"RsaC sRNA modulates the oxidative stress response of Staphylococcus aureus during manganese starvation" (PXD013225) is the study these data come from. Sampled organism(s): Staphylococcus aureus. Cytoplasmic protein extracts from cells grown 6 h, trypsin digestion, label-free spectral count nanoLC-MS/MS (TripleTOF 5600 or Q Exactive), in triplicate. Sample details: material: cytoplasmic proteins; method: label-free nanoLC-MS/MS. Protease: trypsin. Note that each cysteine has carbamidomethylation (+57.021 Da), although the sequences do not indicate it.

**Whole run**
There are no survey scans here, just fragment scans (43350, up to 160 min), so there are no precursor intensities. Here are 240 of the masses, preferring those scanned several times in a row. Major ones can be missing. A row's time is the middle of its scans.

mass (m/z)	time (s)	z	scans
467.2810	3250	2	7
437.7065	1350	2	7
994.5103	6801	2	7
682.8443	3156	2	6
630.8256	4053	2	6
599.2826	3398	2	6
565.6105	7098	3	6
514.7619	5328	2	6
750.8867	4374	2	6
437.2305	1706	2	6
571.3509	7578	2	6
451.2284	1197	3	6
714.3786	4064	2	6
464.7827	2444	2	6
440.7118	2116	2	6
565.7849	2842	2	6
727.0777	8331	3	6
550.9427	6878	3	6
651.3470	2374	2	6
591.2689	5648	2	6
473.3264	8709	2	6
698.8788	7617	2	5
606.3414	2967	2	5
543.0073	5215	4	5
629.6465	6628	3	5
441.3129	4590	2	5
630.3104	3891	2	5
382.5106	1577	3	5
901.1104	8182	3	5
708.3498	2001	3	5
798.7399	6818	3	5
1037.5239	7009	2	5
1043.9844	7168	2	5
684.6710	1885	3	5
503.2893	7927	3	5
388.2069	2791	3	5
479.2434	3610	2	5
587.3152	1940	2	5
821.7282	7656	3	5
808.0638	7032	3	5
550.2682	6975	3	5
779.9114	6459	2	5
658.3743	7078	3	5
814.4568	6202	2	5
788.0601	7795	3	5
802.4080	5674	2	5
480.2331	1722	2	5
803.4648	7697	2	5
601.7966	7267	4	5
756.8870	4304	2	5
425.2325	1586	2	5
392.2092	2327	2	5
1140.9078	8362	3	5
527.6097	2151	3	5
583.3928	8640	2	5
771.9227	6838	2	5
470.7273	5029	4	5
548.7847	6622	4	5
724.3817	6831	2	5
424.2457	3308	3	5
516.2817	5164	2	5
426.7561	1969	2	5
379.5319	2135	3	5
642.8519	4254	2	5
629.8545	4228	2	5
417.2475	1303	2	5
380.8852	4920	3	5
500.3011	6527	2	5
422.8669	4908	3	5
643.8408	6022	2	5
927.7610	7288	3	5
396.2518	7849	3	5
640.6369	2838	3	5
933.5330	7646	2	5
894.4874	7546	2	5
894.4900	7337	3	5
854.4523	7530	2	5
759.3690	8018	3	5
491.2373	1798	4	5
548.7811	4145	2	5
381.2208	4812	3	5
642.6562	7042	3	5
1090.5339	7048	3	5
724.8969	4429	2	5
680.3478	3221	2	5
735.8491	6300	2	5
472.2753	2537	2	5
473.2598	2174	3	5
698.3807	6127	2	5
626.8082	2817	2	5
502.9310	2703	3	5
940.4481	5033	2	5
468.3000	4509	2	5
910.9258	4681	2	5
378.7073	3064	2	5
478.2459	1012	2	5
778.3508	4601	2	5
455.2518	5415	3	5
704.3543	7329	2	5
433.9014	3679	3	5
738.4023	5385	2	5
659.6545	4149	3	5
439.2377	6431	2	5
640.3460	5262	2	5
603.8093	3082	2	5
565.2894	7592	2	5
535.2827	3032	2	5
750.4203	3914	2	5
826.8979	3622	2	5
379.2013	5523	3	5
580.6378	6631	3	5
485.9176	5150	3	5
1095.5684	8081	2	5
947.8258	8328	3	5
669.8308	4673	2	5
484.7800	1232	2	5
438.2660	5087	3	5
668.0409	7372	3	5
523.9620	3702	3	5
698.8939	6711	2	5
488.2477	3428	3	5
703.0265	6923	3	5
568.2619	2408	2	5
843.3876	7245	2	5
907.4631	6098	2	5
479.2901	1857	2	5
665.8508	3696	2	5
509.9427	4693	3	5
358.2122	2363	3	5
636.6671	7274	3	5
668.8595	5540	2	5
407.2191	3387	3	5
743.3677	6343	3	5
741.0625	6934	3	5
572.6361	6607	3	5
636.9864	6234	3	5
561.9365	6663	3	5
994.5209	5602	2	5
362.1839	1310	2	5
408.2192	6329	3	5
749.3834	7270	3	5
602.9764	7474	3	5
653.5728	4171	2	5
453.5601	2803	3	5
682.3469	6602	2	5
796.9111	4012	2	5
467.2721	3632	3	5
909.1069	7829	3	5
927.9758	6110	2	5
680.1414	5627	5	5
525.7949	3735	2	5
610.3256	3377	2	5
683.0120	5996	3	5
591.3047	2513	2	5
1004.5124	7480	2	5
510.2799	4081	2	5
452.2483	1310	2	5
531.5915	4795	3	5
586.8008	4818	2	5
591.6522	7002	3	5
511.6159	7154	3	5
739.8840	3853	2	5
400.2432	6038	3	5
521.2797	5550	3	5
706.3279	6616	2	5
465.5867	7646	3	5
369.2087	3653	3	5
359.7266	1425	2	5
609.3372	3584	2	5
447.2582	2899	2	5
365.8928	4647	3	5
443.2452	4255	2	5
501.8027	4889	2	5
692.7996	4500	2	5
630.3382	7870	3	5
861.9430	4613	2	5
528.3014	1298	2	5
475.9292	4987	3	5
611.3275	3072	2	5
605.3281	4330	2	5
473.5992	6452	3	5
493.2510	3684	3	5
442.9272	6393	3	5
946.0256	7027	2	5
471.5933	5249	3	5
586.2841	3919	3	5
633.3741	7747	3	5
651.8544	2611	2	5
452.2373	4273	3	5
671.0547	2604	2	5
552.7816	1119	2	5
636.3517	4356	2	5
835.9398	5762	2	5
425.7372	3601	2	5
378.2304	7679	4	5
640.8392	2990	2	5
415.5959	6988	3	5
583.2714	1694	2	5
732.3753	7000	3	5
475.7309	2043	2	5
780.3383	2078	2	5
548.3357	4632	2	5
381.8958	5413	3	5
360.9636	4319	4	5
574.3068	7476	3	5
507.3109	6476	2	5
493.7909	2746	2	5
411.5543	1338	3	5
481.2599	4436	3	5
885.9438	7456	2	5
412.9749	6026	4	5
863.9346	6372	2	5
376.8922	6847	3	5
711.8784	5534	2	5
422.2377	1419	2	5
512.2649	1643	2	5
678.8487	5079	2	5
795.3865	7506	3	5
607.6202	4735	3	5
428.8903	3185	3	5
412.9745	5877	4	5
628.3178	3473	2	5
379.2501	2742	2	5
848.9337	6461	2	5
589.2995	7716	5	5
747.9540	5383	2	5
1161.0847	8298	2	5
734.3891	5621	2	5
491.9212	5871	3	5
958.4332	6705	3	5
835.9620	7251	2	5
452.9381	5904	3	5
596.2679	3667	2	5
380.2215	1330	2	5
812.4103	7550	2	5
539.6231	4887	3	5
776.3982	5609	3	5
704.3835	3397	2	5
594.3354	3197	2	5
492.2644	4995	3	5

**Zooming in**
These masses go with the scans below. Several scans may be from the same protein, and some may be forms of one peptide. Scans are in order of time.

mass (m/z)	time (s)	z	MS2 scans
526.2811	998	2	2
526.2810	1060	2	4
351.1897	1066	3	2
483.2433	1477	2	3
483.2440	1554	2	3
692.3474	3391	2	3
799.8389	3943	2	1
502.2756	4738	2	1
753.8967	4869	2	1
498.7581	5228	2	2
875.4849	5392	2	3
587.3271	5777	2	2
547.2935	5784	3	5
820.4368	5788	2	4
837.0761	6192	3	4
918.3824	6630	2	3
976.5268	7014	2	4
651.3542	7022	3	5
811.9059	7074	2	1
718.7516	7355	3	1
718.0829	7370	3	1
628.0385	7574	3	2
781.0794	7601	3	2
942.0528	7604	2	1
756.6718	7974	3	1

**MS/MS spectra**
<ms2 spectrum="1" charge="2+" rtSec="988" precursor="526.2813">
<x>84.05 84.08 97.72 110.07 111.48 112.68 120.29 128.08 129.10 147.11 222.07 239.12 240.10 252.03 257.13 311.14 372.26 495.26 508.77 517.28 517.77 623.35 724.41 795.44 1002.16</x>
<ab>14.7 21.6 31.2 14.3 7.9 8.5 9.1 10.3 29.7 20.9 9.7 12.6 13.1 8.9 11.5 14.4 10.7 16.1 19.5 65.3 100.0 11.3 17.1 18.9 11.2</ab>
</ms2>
Candidate: QQATKGYGAK 99%
Fragment annotation: {"147.11": "y1", "495.26": "y5", "623.35": "y6", "724.41": "y7", "795.44": "y8", "257.13": "b2", "129.10": "y1-H2O", "239.12": "b2-H2O", "240.10": "b2-NH3", "311.14": "b3-NH3", "517.28": "prec-H2O^2", "517.77": "prec-NH3^2", "84.05": "imm. Q-NH3", "84.08": "imm. K-NH3"}

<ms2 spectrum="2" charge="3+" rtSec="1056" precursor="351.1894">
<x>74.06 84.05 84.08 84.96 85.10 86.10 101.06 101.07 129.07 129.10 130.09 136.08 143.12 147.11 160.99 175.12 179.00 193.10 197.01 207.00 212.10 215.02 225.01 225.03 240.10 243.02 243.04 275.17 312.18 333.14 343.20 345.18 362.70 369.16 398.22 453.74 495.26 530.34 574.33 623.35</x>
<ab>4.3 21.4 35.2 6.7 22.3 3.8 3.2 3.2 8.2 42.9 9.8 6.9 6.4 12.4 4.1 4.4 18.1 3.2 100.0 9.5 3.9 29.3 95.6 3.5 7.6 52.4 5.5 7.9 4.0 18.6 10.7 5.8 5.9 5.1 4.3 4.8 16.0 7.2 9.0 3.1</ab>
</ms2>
The same neutral mass as scan 1, in a different charge state. Recurring here: scan 1's y1, y5 and y6.
Candidate: QQATKGYGAK 99%
Fragment annotation: {"147.11": "y1", "74.06": "y1^2", "275.17": "y3", "495.26": "y5", "623.35": "y6", "312.18": "y6^2", "362.70": "y7^2", "398.22": "y8^2", "129.10": "y1-H2O", "130.09": "y1-NH3", "453.74": "y9-NH3^2", "240.10": "b2-NH3", "101.07": "a1", "345.18": "prec-H2O^3", "84.05": "imm. Q-NH3", "84.08": "imm. K-NH3", "136.08": "imm. Y"}

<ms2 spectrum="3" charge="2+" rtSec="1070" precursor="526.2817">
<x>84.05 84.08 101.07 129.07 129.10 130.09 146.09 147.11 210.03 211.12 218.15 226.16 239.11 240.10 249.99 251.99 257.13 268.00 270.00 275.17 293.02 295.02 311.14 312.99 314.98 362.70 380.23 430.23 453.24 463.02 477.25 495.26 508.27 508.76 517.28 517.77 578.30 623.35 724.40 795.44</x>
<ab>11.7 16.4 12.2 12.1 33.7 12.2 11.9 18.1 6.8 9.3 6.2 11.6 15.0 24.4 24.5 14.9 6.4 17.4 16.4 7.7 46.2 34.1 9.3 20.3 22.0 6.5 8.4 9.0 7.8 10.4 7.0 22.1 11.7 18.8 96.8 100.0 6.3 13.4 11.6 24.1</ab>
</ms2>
Same precursor as scan 1. Recurring here: scan 1's b2, y1, y5, y6, y7 and y8.
Candidate: QQATKGYGAK 99%
Fragment annotation: {"147.11": "y1", "218.15": "y2", "275.17": "y3", "495.26": "y5", "623.35": "y6", "724.40": "y7", "362.70": "y7^2", "795.44": "y8", "257.13": "b2", "129.10": "y1-H2O", "130.09": "y1-NH3", "239.11": "b2-H2O", "240.10": "b2-NH3", "311.14": "b3-NH3", "101.07": "a1", "517.28": "prec-H2O^2", "517.77": "prec-NH3^2", "129.07": "GA internal", "84.05": "imm. Q-NH3", "84.08": "imm. K-NH3"}

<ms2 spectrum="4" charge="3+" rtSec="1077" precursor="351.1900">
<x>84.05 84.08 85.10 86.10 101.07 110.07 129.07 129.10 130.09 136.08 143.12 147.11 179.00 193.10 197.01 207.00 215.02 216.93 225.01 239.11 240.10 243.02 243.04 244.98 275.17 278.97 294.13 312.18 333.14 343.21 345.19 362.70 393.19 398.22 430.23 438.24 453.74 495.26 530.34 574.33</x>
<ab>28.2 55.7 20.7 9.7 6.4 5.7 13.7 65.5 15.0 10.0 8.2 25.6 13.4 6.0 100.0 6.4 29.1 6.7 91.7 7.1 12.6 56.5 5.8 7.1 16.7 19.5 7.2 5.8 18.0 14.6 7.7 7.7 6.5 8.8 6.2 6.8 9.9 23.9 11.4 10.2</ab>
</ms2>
Same neutral mass as scan 3, at another charge and at about the same time. The peaks in common include scan 3's y1, y3, y5 and y7^2.
Candidate: QQATKGYGAK 99%
Fragment annotation: {"147.11": "y1", "275.17": "y3", "438.24": "y4", "495.26": "y5", "312.18": "y6^2", "362.70": "y7^2", "398.22": "y8^2", "129.10": "y1-H2O", "130.09": "y1-NH3", "453.74": "y9-NH3^2", "239.11": "b2-H2O", "240.10": "b2-NH3", "101.07": "a1", "345.19": "prec-H2O^3", "84.05": "imm. Q-NH3", "84.08": "imm. K-NH3", "136.08": "imm. Y"}

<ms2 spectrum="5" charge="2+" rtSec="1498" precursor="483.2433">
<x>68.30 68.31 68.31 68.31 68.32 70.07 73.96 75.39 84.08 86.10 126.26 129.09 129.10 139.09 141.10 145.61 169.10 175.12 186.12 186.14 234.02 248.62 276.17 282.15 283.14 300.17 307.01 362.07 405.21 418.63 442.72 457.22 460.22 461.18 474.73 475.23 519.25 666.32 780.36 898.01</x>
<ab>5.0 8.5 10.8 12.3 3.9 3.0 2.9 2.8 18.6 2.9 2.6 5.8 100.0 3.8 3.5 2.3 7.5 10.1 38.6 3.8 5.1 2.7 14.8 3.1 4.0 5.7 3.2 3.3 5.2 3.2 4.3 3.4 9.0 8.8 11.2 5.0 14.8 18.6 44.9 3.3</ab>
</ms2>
Candidate: GKNFNETR 99%
Fragment annotation: {"175.12": "y1", "276.17": "y2", "405.21": "y3", "519.25": "y4", "666.32": "y5", "780.36": "y6", "186.12": "b2", "300.17": "b3", "169.10": "b2-NH3", "283.14": "b3-NH3", "474.73": "prec-NH3^2", "84.08": "imm. K-NH3"}

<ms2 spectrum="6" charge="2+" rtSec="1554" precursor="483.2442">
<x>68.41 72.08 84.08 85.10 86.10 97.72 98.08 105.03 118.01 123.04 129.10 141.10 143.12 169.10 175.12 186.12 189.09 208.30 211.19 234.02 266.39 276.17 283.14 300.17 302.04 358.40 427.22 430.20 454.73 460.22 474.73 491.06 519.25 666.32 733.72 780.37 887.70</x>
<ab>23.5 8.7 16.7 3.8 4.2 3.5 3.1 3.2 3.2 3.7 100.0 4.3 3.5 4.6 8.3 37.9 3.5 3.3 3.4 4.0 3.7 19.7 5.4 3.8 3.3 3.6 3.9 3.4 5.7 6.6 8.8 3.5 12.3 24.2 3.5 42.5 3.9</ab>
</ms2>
Same precursor as scan 5. The peaks in common include scan 5's b2, b3, y1, y2, y4, y5 and y6.
Candidate: GKNFNETR 99%
Fragment annotation: {"175.12": "y1", "276.17": "y2", "519.25": "y4", "666.32": "y5", "780.37": "y6", "454.73": "y7^2", "186.12": "b2", "300.17": "b3", "169.10": "b2-NH3", "283.14": "b3-NH3", "430.20": "b4-NH3", "474.73": "prec-NH3^2", "84.08": "imm. K-NH3"}

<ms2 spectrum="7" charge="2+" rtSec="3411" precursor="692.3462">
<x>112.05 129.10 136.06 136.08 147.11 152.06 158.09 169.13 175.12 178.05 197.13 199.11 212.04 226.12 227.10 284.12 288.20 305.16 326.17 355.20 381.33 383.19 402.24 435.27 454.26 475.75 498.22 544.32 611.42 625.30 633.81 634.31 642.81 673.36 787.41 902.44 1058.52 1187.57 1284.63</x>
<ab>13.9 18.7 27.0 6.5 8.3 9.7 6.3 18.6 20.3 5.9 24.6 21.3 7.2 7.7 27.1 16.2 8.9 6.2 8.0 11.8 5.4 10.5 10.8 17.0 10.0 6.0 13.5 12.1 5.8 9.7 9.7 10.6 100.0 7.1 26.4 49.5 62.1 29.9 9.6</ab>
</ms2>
Candidate: VPEGVDNEQQIR 99%
Fragment annotation: {"175.12": "y1", "288.20": "y2", "544.32": "y4", "673.36": "y5", "787.41": "y6", "902.44": "y7", "1058.52": "y9", "1187.57": "y10", "1284.63": "y11", "642.81": "y11^2", "197.13": "b2", "326.17": "b3", "383.19": "b4", "158.09": "y1-NH3", "633.81": "y11-H2O^2", "634.31": "y11-NH3^2", "169.13": "a2", "355.20": "a4", "199.11": "PE-CO internal", "227.10": "PE internal", "284.12": "PEG internal", "498.22": "PEGVD internal"}

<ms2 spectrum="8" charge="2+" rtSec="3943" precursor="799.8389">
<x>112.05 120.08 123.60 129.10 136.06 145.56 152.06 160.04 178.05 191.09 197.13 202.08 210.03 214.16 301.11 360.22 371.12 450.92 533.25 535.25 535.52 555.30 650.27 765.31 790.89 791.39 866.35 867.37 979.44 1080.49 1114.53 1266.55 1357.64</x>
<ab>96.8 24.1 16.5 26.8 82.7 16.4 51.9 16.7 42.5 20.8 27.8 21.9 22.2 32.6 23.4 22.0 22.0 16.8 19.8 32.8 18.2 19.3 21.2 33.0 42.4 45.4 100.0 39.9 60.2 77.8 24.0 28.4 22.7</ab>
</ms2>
Candidate: MSNGETLTDDEQMK 99%
Fragment annotation: {"535.25": "y4", "650.27": "y5", "765.31": "y6", "866.35": "y7", "979.44": "y8", "1080.49": "y9", "1266.55": "y11", "129.10": "y1-H2O", "191.09": "a2", "301.11": "NGE internal"}

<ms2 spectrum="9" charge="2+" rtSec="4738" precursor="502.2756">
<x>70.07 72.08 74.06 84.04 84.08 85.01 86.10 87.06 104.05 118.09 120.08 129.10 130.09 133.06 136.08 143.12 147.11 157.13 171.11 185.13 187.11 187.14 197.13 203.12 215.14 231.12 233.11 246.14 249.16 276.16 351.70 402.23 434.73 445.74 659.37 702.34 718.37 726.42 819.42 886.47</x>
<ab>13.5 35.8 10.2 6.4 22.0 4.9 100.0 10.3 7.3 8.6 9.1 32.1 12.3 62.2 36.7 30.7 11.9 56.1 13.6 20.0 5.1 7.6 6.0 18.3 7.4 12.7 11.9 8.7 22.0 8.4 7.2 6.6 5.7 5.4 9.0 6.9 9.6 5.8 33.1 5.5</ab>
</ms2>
Candidate: ALTSRELDV 99%
Fragment annotation: {"118.09": "y1", "233.11": "y2", "718.37": "y6", "819.42": "y7", "185.13": "b2", "886.47": "b8", "434.73": "b8-H2O^2", "157.13": "a2", "187.14": "LT-CO internal", "197.13": "LT-H2O internal", "215.14": "LT internal", "72.08": "imm. V", "74.06": "imm. T", "84.04": "imm. E-H2O", "86.10": "imm. L/I"}

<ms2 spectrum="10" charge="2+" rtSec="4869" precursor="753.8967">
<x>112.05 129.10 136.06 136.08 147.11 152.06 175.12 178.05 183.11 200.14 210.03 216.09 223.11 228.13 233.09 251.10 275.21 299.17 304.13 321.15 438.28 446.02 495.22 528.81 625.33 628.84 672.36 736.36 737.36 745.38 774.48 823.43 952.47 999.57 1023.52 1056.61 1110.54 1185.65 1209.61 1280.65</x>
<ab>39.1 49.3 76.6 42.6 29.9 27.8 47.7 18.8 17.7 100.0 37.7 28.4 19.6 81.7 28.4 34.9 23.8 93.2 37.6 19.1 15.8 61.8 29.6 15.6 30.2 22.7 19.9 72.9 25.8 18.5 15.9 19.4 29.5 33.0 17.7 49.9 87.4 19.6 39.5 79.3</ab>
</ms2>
Candidate: YSAEGPQGLLTDKK 99%
Fragment annotation: {"147.11": "y1", "275.21": "y2", "774.48": "y7", "1056.61": "y10", "528.81": "y10^2", "1185.65": "y11", "628.84": "y12^2", "672.36": "y13^2", "251.10": "b2", "129.10": "y1-H2O", "233.09": "b2-H2O", "304.13": "b3-H2O", "223.11": "a2", "745.38": "prec-NH3^2", "299.17": "QGL internal", "136.08": "imm. Y"}

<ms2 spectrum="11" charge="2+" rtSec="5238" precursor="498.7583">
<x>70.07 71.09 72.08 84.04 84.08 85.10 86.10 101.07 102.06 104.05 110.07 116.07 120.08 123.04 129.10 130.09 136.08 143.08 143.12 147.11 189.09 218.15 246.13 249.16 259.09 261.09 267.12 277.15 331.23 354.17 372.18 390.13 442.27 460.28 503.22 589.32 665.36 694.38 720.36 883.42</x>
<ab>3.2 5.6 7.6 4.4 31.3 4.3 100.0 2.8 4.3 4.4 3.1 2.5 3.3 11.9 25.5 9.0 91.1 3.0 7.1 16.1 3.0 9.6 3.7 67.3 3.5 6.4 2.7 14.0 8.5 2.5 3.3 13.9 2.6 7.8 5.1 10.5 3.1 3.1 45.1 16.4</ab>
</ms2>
Candidate: LYMEELAK 99%
Fragment annotation: {"147.11": "y1", "218.15": "y2", "331.23": "y3", "460.28": "y4", "589.32": "y5", "720.36": "y6", "883.42": "y7", "277.15": "b2", "129.10": "y1-H2O", "130.09": "y1-NH3", "442.27": "y4-H2O", "249.16": "a2", "259.09": "EE internal", "261.09": "ME internal", "354.17": "EEL-H2O internal", "372.18": "EEL internal", "390.13": "MEE internal", "503.22": "MEEL internal", "84.04": "imm. E-H2O", "84.08": "imm. K-NH3", "86.10": "imm. L/I", "102.06": "imm. E", "104.05": "imm. M", "136.08": "imm. Y"}

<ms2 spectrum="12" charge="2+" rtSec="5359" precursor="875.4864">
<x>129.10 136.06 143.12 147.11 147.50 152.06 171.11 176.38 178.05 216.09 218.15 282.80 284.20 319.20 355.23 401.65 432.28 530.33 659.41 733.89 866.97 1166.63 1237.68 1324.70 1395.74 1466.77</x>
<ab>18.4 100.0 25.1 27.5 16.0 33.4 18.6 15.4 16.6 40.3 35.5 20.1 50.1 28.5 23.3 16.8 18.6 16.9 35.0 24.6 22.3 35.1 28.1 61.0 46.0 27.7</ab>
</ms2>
Candidate: GIIAASAGNHAQGVALTAK 99%
Fragment annotation: {"147.11": "y1", "218.15": "y2", "319.20": "y3", "432.28": "y4", "659.41": "y7", "1166.63": "y12", "1237.68": "y13", "1324.70": "y14", "1395.74": "y15", "1466.77": "y16", "733.89": "y16^2", "171.11": "b2", "284.20": "b3", "355.23": "b4", "129.10": "y1-H2O", "143.12": "a2", "866.97": "prec-NH3^2"}

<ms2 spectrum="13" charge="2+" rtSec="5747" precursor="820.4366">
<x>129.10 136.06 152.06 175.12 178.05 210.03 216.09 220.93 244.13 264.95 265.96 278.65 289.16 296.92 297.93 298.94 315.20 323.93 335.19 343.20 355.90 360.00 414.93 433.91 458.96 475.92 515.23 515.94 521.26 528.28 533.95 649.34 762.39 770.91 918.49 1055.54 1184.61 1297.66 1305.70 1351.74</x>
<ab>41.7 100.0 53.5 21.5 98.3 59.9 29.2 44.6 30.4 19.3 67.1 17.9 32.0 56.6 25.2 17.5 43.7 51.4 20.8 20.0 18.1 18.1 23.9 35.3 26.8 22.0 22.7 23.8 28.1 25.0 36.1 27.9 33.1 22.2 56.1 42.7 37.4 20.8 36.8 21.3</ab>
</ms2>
Candidate: VSGVIEHGLNIADTSK 99%
Fragment annotation: {"335.19": "y3", "521.26": "y5", "918.49": "y9", "1055.54": "y10", "528.28": "y10^2", "1184.61": "y11", "1297.66": "y12", "649.34": "y12^2", "770.91": "y15^2", "244.13": "b3", "343.20": "b4", "1305.70": "b13", "129.10": "y1-H2O", "762.39": "y15-NH3^2", "315.20": "a4"}

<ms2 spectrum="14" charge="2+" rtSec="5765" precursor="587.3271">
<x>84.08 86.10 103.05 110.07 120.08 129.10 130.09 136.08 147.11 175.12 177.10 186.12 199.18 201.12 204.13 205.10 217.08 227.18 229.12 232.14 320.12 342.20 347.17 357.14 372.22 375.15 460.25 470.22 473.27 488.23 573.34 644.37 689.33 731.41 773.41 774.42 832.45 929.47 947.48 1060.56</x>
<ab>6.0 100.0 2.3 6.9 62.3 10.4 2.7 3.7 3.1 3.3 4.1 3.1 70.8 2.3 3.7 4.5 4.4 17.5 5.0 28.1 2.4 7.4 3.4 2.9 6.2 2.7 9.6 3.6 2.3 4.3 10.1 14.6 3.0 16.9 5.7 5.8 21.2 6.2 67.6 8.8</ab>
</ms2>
Candidate: IIDTSAIIDGR 99%
Fragment annotation: {"175.12": "y1", "232.14": "y2", "347.17": "y3", "460.25": "y4", "573.34": "y5", "644.37": "y6", "731.41": "y7", "832.45": "y8", "947.48": "y9", "1060.56": "y10", "227.18": "b2", "342.20": "b3", "929.47": "y9-H2O", "199.18": "a2", "201.12": "ID-CO internal", "217.08": "DT internal", "229.12": "ID internal", "375.15": "DTSA internal", "86.10": "imm. L/I"}

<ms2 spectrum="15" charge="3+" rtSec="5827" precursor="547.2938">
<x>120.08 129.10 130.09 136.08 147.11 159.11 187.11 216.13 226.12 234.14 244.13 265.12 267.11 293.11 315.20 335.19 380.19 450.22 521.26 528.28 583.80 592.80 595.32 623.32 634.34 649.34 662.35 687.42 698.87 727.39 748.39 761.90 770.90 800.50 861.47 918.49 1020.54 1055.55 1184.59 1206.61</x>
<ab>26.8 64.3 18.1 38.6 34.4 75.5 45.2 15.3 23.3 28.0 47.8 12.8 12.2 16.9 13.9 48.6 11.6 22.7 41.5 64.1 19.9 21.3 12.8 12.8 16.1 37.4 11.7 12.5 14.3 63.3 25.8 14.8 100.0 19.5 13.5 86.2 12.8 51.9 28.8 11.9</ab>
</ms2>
Same neutral mass as scan 13, in a different charge state. The peaks in common include scan 13's y3, y5, y9, y10, y10^2, y11, y12^2 and y15^2.
Candidate: VSGVIEHGLNIADTSK 99%
Fragment annotation: {"147.11": "y1", "234.14": "y2", "335.19": "y3", "450.22": "y4", "521.26": "y5", "634.34": "y6", "748.39": "y7", "861.47": "y8", "918.49": "y9", "1055.55": "y10", "528.28": "y10^2", "1184.59": "y11", "592.80": "y11^2", "649.34": "y12^2", "698.87": "y13^2", "727.39": "y14^2", "770.90": "y15^2", "187.11": "b2", "244.13": "b3", "129.10": "y1-H2O", "130.09": "y1-NH3", "583.80": "y11-H2O^2", "761.90": "y15-H2O^2", "226.12": "b3-H2O", "159.11": "a2", "216.13": "a3", "267.11": "EH internal", "380.19": "IEH internal"}

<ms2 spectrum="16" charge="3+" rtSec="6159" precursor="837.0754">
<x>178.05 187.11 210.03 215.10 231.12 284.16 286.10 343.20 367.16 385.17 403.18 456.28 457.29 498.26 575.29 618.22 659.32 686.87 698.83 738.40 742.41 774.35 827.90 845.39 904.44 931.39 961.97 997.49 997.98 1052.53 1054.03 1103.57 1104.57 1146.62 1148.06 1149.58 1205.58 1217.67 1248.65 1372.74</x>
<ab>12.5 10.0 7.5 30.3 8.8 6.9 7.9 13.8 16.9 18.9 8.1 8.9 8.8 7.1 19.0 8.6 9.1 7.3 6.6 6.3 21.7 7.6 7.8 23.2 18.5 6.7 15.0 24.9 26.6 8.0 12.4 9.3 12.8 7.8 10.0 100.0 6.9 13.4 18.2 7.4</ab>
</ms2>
Candidate: VDSTIADGCDVKVPGEQTYEVVK 99%
Fragment annotation: {"738.40": "y6", "498.26": "y8^2", "1052.53": "y9", "1149.58": "y10", "575.29": "y10^2", "1248.65": "y11", "904.44": "y16^2", "961.97": "y17^2", "997.49": "y18^2", "1054.03": "y19^2", "1148.06": "y21^2", "1205.58": "y22^2", "215.10": "b2", "403.18": "b4", "456.28": "y4-H2O", "385.17": "b4-H2O", "187.11": "a2", "343.20": "DVK internal"}

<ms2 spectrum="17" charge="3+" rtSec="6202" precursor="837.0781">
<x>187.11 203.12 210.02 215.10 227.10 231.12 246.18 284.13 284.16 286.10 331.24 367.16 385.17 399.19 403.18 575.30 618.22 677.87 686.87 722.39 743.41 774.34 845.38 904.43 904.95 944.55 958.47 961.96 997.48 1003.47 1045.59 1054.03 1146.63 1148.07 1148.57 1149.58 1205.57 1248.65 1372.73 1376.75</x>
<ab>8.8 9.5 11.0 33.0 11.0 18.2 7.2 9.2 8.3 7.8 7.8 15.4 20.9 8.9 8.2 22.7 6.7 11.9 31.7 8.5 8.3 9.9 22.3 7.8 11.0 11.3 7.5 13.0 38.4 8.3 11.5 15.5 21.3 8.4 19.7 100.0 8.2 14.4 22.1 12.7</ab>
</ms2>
The same precursor as scan 16. Recurring here: that scan's y10, y10^2, y11, y17^2, y18^2, y19^2, y21^2 and y22^2.
Candidate: VDSTIADGCDVKVPGEQTYEVVK 90%
Fragment annotation: {"246.18": "y2", "1149.58": "y10", "575.30": "y10^2", "1248.65": "y11", "1376.75": "y12", "961.96": "y17^2", "997.48": "y18^2", "1054.03": "y19^2", "1148.07": "y21^2", "1205.57": "y22^2", "215.10": "b2", "403.18": "b4", "284.13": "b3-H2O", "385.17": "b4-H2O", "187.11": "a2", "1148.57": "y21^2 iso1"}

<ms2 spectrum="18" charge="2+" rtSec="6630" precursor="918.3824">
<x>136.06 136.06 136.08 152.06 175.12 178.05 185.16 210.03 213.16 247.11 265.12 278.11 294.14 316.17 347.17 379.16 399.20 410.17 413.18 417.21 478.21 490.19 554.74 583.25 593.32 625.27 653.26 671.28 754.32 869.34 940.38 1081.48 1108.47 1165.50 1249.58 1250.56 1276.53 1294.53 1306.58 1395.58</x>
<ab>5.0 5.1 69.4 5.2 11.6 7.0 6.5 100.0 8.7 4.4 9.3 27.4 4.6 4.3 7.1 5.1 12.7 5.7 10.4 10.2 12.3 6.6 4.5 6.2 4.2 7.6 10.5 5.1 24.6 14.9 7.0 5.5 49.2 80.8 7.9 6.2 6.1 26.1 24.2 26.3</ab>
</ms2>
Candidate: GGYYTEGPAADFEMGDR 99%
Fragment annotation: {"175.12": "y1", "347.17": "y3", "478.21": "y4", "754.32": "y6", "869.34": "y7", "940.38": "y8", "1108.47": "y10", "554.74": "y10^2", "1165.50": "y11", "583.25": "y11^2", "1294.53": "y12", "1395.58": "y13", "278.11": "b3", "1276.53": "y12-H2O", "653.26": "b6-H2O", "247.11": "YT-H2O internal", "265.12": "YT internal", "136.08": "imm. Y"}

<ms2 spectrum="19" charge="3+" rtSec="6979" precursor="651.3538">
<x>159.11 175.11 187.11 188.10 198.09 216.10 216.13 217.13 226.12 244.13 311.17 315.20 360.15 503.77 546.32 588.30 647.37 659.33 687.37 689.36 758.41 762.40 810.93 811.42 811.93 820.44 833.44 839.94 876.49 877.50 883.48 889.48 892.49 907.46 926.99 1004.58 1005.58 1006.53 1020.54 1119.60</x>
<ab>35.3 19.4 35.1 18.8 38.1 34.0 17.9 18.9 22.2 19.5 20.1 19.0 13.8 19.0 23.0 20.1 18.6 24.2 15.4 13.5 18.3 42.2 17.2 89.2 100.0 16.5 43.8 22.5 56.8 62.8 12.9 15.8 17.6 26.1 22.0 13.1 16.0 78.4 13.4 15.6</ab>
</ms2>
Compared with scan 15, this peptide measures about 312.18 Da heavier. Shared peaks include that scan's b2 and b3. Shifted by that mass, divided by the ion's charge: scan 15's y2 to 546.32 (y6 here), y3 to 647.37 (y7 here), y4 to 762.40 (y8 here), y5 to 833.44 (y9 here), y14^2 to 883.48 (y18^2 here).
Candidate: VSGVIEHGLNIADTSKGVVG 99%
Fragment annotation: {"175.11": "y2", "546.32": "y6", "647.37": "y7", "762.40": "y8", "833.44": "y9", "883.48": "y18^2", "926.99": "y19^2", "187.11": "b2", "244.13": "b3", "892.49": "b9", "1006.53": "b10", "503.77": "b10^2", "811.42": "b16^2", "839.94": "b17^2", "889.48": "b18^2", "226.12": "b3-H2O", "159.11": "a2", "216.13": "a3", "811.93": "b16^2 iso1"}

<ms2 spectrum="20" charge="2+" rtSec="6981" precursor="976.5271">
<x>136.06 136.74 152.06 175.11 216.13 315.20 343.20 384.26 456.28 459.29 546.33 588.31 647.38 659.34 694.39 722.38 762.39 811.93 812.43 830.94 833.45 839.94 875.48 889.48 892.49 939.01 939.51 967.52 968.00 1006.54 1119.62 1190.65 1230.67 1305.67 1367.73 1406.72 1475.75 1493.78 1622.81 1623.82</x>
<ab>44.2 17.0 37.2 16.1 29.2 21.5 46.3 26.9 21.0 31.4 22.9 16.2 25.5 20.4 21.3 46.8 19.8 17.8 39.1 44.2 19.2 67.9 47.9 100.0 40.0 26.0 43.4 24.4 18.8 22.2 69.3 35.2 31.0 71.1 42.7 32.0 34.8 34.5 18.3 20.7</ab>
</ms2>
Same neutral mass as scan 19, at another charge and at about the same time. The peaks in common include that scan's b10, b17^2, b18^2, y2, y6, y7, y8 and y9.
Candidate: VSGVIEHGLNIADTSKGVVG 99%
Fragment annotation: {"175.11": "y2", "459.29": "y5", "546.33": "y6", "647.38": "y7", "762.39": "y8", "833.45": "y9", "1230.67": "y13", "1367.73": "y14", "343.20": "b4", "456.28": "b5", "722.38": "b7", "892.49": "b9", "1006.54": "b10", "1119.62": "b11", "1190.65": "b12", "1305.67": "b13", "1406.72": "b14", "1493.78": "b15", "839.94": "b17^2", "889.48": "b18^2", "939.01": "b19^2", "1475.75": "b15-H2O", "830.94": "b17-H2O^2", "216.13": "a3", "315.20": "a4", "694.39": "a7", "967.52": "prec-H2O^2", "968.00": "prec-NH3^2", "384.26": "KGVV internal", "939.51": "b19^2 iso1"}

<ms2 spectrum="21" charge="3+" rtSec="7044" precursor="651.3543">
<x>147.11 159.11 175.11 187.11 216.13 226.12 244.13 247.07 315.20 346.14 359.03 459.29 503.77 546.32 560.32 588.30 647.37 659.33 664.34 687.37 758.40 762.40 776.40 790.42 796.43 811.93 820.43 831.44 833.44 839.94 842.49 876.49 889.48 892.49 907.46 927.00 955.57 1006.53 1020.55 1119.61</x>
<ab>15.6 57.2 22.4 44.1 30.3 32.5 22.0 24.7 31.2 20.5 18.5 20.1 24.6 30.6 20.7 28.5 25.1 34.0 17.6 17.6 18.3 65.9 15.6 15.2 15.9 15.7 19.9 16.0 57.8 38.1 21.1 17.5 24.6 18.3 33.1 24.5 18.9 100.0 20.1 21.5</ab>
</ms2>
Same neutral mass as scan 20, in a different charge state. Shared peaks include scan 20's b17^2, b18^2, y2, y5, y6, y7, y8 and y9.
Candidate: VSGVIEHGLNIADTSKGVVG 99%
Fragment annotation: {"175.11": "y2", "459.29": "y5", "546.32": "y6", "647.37": "y7", "762.40": "y8", "833.44": "y9", "927.00": "y19^2", "187.11": "b2", "244.13": "b3", "892.49": "b9", "1006.53": "b10", "503.77": "b10^2", "1119.61": "b11", "839.94": "b17^2", "889.48": "b18^2", "796.43": "y16-H2O^2", "226.12": "b3-H2O", "831.44": "b17-NH3^2", "159.11": "a2", "216.13": "a3"}

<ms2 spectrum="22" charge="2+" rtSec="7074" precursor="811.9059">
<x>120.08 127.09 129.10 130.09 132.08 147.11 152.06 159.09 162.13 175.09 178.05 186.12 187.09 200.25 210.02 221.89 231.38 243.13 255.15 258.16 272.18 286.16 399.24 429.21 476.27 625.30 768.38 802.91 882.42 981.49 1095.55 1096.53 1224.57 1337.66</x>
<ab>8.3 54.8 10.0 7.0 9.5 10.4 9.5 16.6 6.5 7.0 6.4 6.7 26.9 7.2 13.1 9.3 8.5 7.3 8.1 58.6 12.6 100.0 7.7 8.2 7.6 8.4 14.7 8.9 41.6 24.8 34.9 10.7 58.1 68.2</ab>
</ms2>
Candidate: VWIENVNYEDTIK 99%
Fragment annotation: {"147.11": "y1", "476.27": "y4", "768.38": "y6", "882.42": "y7", "981.49": "y8", "1095.55": "y9", "1224.57": "y10", "1337.66": "y11", "286.16": "b2", "399.24": "b3", "129.10": "y1-H2O", "130.09": "y1-NH3", "625.30": "b5-NH3", "258.16": "a2", "802.91": "prec-H2O^2", "243.13": "IE internal", "429.21": "WIE internal", "159.09": "imm. W"}

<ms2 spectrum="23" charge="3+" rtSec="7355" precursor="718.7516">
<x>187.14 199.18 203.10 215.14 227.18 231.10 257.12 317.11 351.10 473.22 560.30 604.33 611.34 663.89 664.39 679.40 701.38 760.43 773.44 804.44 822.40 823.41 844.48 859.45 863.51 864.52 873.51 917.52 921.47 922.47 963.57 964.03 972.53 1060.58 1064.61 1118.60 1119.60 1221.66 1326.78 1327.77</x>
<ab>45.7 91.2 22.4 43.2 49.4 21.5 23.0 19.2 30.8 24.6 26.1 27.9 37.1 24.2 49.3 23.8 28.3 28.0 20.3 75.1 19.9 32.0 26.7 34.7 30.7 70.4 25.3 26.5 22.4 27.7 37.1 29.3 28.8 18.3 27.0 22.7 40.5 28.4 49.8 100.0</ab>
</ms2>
Candidate: IITEGAGALPTAAILSGKINNK picked at isotope +2 60%
Fragment annotation: {"760.43": "y7", "873.51": "y8", "1326.78": "y13", "663.89": "y13^2", "227.18": "b2", "199.18": "a2", "664.39": "y13^2 iso1", "1327.77": "y13 iso1"}

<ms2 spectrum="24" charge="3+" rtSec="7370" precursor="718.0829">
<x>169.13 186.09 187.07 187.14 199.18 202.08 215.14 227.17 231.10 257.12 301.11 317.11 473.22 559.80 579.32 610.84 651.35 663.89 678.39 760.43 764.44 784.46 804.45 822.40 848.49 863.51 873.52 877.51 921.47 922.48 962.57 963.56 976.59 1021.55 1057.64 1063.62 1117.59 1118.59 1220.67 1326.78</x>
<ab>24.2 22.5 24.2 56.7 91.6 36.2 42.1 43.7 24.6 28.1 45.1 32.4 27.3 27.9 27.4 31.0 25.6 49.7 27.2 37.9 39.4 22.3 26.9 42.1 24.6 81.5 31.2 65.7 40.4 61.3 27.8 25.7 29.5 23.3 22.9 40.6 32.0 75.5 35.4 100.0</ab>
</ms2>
Candidate: IITEGAGALPTAAILSGKINNK 90%
Fragment annotation: {"760.43": "y7", "873.52": "y8", "1057.64": "y10", "1326.78": "y13", "663.89": "y13^2", "784.46": "y16^2", "848.49": "y18^2", "227.17": "b2", "199.18": "a2", "186.09": "GAG internal", "257.12": "GAGA internal"}

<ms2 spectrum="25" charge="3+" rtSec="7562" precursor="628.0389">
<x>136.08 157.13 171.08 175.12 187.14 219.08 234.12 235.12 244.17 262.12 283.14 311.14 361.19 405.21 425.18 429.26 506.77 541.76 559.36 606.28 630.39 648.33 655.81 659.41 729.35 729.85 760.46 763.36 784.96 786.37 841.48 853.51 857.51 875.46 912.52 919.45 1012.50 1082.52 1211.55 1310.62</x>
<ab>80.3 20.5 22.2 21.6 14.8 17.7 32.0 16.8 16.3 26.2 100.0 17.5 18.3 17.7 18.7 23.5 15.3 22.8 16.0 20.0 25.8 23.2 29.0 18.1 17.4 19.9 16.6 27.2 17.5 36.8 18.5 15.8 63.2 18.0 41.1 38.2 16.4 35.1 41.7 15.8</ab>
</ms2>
Candidate: AKIITEGAGALPTAAILSGK 90%
Fragment annotation: {"659.41": "y7", "760.46": "y8", "857.51": "y9", "429.26": "y9^2", "841.48": "b9", "912.52": "b10"}
Apparently also in the isolation window: FYNFVEYGVDKDTER (3+), giving y1 175.12, b2 311.14, y3 405.21, b3 425.18, y5 648.33, y6 763.36, y8 919.45, y9 1082.52, y10 1211.55, y11 1310.62

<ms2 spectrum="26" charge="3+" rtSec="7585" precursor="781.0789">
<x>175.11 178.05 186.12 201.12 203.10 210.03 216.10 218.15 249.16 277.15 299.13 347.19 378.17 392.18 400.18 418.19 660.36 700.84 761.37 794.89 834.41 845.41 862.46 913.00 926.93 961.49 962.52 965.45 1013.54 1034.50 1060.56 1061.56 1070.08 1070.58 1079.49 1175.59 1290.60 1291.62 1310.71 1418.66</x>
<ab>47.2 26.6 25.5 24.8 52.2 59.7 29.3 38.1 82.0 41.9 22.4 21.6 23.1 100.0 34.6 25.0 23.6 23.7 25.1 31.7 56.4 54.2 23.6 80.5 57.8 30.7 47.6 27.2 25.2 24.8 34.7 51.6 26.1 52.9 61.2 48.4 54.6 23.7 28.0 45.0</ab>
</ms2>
Candidate: TTNTVTLQTAHIVSLGDIEEAK 90%
Fragment annotation: {"218.15": "y2", "347.19": "y3", "761.37": "y7", "961.49": "y9", "1060.56": "y10", "1310.71": "y12", "862.46": "y16^2", "913.00": "y17^2", "962.52": "y18^2", "1070.08": "y20^2", "203.10": "b2", "418.19": "b4", "201.12": "y2-NH3", "1061.56": "y20-NH3^2", "299.13": "b3-H2O", "400.18": "b4-H2O", "1013.54": "b10-H2O", "175.11": "a2", "1070.58": "y20^2 iso1"}

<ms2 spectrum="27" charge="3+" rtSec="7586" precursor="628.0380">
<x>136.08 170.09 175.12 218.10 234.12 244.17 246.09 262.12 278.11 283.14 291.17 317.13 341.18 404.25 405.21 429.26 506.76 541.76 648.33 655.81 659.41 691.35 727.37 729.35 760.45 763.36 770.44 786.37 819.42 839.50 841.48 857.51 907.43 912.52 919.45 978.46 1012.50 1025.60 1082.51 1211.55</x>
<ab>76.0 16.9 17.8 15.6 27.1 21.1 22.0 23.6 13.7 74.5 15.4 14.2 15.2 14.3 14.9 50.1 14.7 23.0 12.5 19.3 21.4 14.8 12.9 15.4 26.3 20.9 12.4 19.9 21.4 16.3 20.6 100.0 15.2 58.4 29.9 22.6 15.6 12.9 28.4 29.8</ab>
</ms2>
Same precursor as scan 25 and at about the same time. Recurring here: that scan's b9, b10, y7, y8, y9 and y9^2.
Candidate: AKIITEGAGALPTAAILSGK 90%
Fragment annotation: {"291.17": "y3", "404.25": "y4", "659.41": "y7", "760.45": "y8", "857.51": "y9", "429.26": "y9^2", "841.48": "b9", "912.52": "b10", "1025.60": "b11", "839.50": "y9-H2O", "341.18": "PTAA internal"}
Apparently also in the isolation window: FYNFVEYGVDKDTER (3+), giving y1 175.12, y3 405.21, y5 648.33, y6 763.36, y8 919.45, y9 1082.51, y10 1211.55

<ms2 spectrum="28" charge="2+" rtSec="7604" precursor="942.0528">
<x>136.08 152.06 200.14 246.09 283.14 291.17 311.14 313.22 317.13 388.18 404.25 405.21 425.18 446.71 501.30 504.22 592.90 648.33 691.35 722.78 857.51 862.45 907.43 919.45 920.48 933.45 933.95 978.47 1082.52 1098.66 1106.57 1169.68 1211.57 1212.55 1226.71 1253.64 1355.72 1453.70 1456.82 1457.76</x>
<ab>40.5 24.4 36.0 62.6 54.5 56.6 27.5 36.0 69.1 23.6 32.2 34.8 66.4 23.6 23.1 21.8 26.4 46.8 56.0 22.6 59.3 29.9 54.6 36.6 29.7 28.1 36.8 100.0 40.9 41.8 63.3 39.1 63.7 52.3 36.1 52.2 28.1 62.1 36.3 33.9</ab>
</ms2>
Candidate: AKIITEGAGALPTAAILSGK picked at isotope +1 90%
Fragment annotation: {"291.17": "y3", "404.25": "y4", "857.51": "y9", "1098.66": "y12", "1169.68": "y13", "1226.71": "y14", "1456.82": "y16", "200.14": "b2", "313.22": "b3"}

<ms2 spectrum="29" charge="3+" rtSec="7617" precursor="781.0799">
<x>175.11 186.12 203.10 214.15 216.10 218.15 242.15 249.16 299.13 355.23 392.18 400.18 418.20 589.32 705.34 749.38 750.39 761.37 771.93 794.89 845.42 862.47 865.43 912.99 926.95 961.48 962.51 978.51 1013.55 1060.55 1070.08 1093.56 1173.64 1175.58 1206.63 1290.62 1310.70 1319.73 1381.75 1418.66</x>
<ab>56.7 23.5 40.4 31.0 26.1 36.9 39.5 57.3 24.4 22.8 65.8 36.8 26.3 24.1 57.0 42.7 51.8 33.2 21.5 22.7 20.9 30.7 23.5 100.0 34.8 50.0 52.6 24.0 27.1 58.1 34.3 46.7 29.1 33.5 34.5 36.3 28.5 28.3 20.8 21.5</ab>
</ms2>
Same precursor as scan 26. The peaks in common include that scan's y2, y7, y9, y10, y12, y16^2, y17^2 and y20^2.
Candidate: TTNTVTLQTAHIVSLGDIEEAK 99%
Fragment annotation: {"218.15": "y2", "589.32": "y5", "761.37": "y7", "961.48": "y9", "1060.55": "y10", "1173.64": "y11", "1310.70": "y12", "1381.75": "y13", "862.47": "y16^2", "912.99": "y17^2", "1070.08": "y20^2", "203.10": "b2", "418.20": "b4", "299.13": "b3-H2O", "400.18": "b4-H2O", "175.11": "a2", "214.15": "LQ-CO internal", "216.10": "TN internal", "242.15": "LQ internal"}

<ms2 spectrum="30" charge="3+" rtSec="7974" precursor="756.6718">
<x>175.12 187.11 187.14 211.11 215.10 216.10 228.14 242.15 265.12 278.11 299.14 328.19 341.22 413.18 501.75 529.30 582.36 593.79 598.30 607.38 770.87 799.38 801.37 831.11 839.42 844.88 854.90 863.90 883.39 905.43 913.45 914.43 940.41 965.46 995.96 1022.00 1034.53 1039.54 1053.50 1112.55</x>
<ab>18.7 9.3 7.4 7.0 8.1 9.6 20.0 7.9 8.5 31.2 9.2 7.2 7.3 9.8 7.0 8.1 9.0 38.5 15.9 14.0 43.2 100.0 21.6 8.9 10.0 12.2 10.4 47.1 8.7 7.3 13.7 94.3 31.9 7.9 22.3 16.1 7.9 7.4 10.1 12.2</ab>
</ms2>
Against scan 18, this peptide measures about 432.24 Da heavier. Shared peaks include scan 18's b3 and y1. Shifted by that mass, divided by the ion's charge: scan 18's y10^2 to 770.87 (y13^2 here), y11^2 to 799.38 (y14^2 here).
Candidate: GGYYTEGPAADFEMGDRYLR 90%
Fragment annotation: {"175.12": "y1", "607.38": "y4", "593.79": "y9^2", "770.87": "y13^2", "799.38": "y14^2", "863.90": "y15^2", "914.43": "y16^2", "995.96": "y17^2", "278.11": "b3", "854.90": "y15-H2O^2", "905.43": "y16-H2O^2", "265.12": "YT internal"}

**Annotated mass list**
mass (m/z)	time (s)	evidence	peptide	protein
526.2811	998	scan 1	QQATKGYGAK	L-threonine dehydratase catabolic TdcB (X5DUS6)
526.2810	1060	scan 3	QQATKGYGAK	L-threonine dehydratase catabolic TdcB (X5DUS6)
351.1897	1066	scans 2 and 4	QQATKGYGAK	L-threonine dehydratase catabolic TdcB (X5DUS6)
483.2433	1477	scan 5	GKNFNETR	L-threonine dehydratase catabolic TdcB (X5DUS6)
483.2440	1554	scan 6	GKNFNETR	L-threonine dehydratase catabolic TdcB (X5DUS6)
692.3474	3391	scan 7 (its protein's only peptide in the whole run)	VPEGVDNEQQIR	dnaJ (rests on one peptide)
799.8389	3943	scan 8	MSNGETLTDDEQMK	azoR
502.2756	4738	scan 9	ALTSRELDV	Oxidoreductase, aldo/keto reductase family (A0A0Z0MT68)
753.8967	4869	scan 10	YSAEGPQGLLTDKK	azoR
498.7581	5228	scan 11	LYMEELAK	L-threonine dehydratase catabolic TdcB (X5DUS6)
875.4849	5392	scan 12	GIIAASAGNHAQGVALTAK	L-threonine dehydratase catabolic TdcB (X5DUS6)
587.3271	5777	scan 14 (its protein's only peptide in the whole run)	IIDTSAIIDGR	pilT (rests on one peptide)
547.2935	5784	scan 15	VSGVIEHGLNIADTSK	L-threonine dehydratase catabolic TdcB (X5DUS6)
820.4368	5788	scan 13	VSGVIEHGLNIADTSK	L-threonine dehydratase catabolic TdcB (X5DUS6)
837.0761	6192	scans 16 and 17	VDSTIADGCDVKVPGEQTYEVVK	L-threonine dehydratase catabolic TdcB (X5DUS6)
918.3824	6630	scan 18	GGYYTEGPAADFEMGDR	azoR
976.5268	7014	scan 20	VSGVIEHGLNIADTSKGVVG	L-threonine dehydratase catabolic TdcB (X5DUS6)
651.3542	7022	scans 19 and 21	VSGVIEHGLNIADTSKGVVG	L-threonine dehydratase catabolic TdcB (X5DUS6)
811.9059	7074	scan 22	VWIENVNYEDTIK	Oxidoreductase, aldo/keto reductase family (A0A0Z0MT68)
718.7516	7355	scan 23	IITEGAGALPTAAILSGKINNK picked at isotope +2 (uncertain)	L-threonine dehydratase catabolic TdcB (X5DUS6), if the peptide is right
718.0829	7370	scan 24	IITEGAGALPTAAILSGKINNK	L-threonine dehydratase catabolic TdcB (X5DUS6)
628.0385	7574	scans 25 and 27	AKIITEGAGALPTAAILSGK	L-threonine dehydratase catabolic TdcB (X5DUS6)
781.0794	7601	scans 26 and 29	TTNTVTLQTAHIVSLGDIEEAK	L-threonine dehydratase catabolic TdcB (X5DUS6)
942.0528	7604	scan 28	AKIITEGAGALPTAAILSGK picked at isotope +1	L-threonine dehydratase catabolic TdcB (X5DUS6)
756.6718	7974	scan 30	GGYYTEGPAADFEMGDRYLR	azoR

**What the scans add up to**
- Scans 1, 2, 3, 4, 5, 6, 11, 12, 13, 15, 16, 17, 19, 20, 21, 24, 25, 26, 27, 28 and 29: 10 peptides of L-threonine dehydratase catabolic TdcB (ilvA_1, X5DUS6). These scans cover residues 2-23, 83-101, 120-129, 134-149, 236-258, 283-306 and 327-346 of its 346 residues. Scan 23 may belong here too.
- Scans 8, 10, 18 and 30: 4 peptides of FMN-dependent NADH:quinone oxidoreductase (azoR, Q932K5). These scans cover residues 63-76, 124-137 and 145-164 of its 208 residues.
- Scans 9 and 22: 2 peptides of Oxidoreductase, aldo/keto reductase family (NCTC7878_01061, A0A0Z0MT68). These scans cover residues 74-86 and 274-282 of its 282 residues.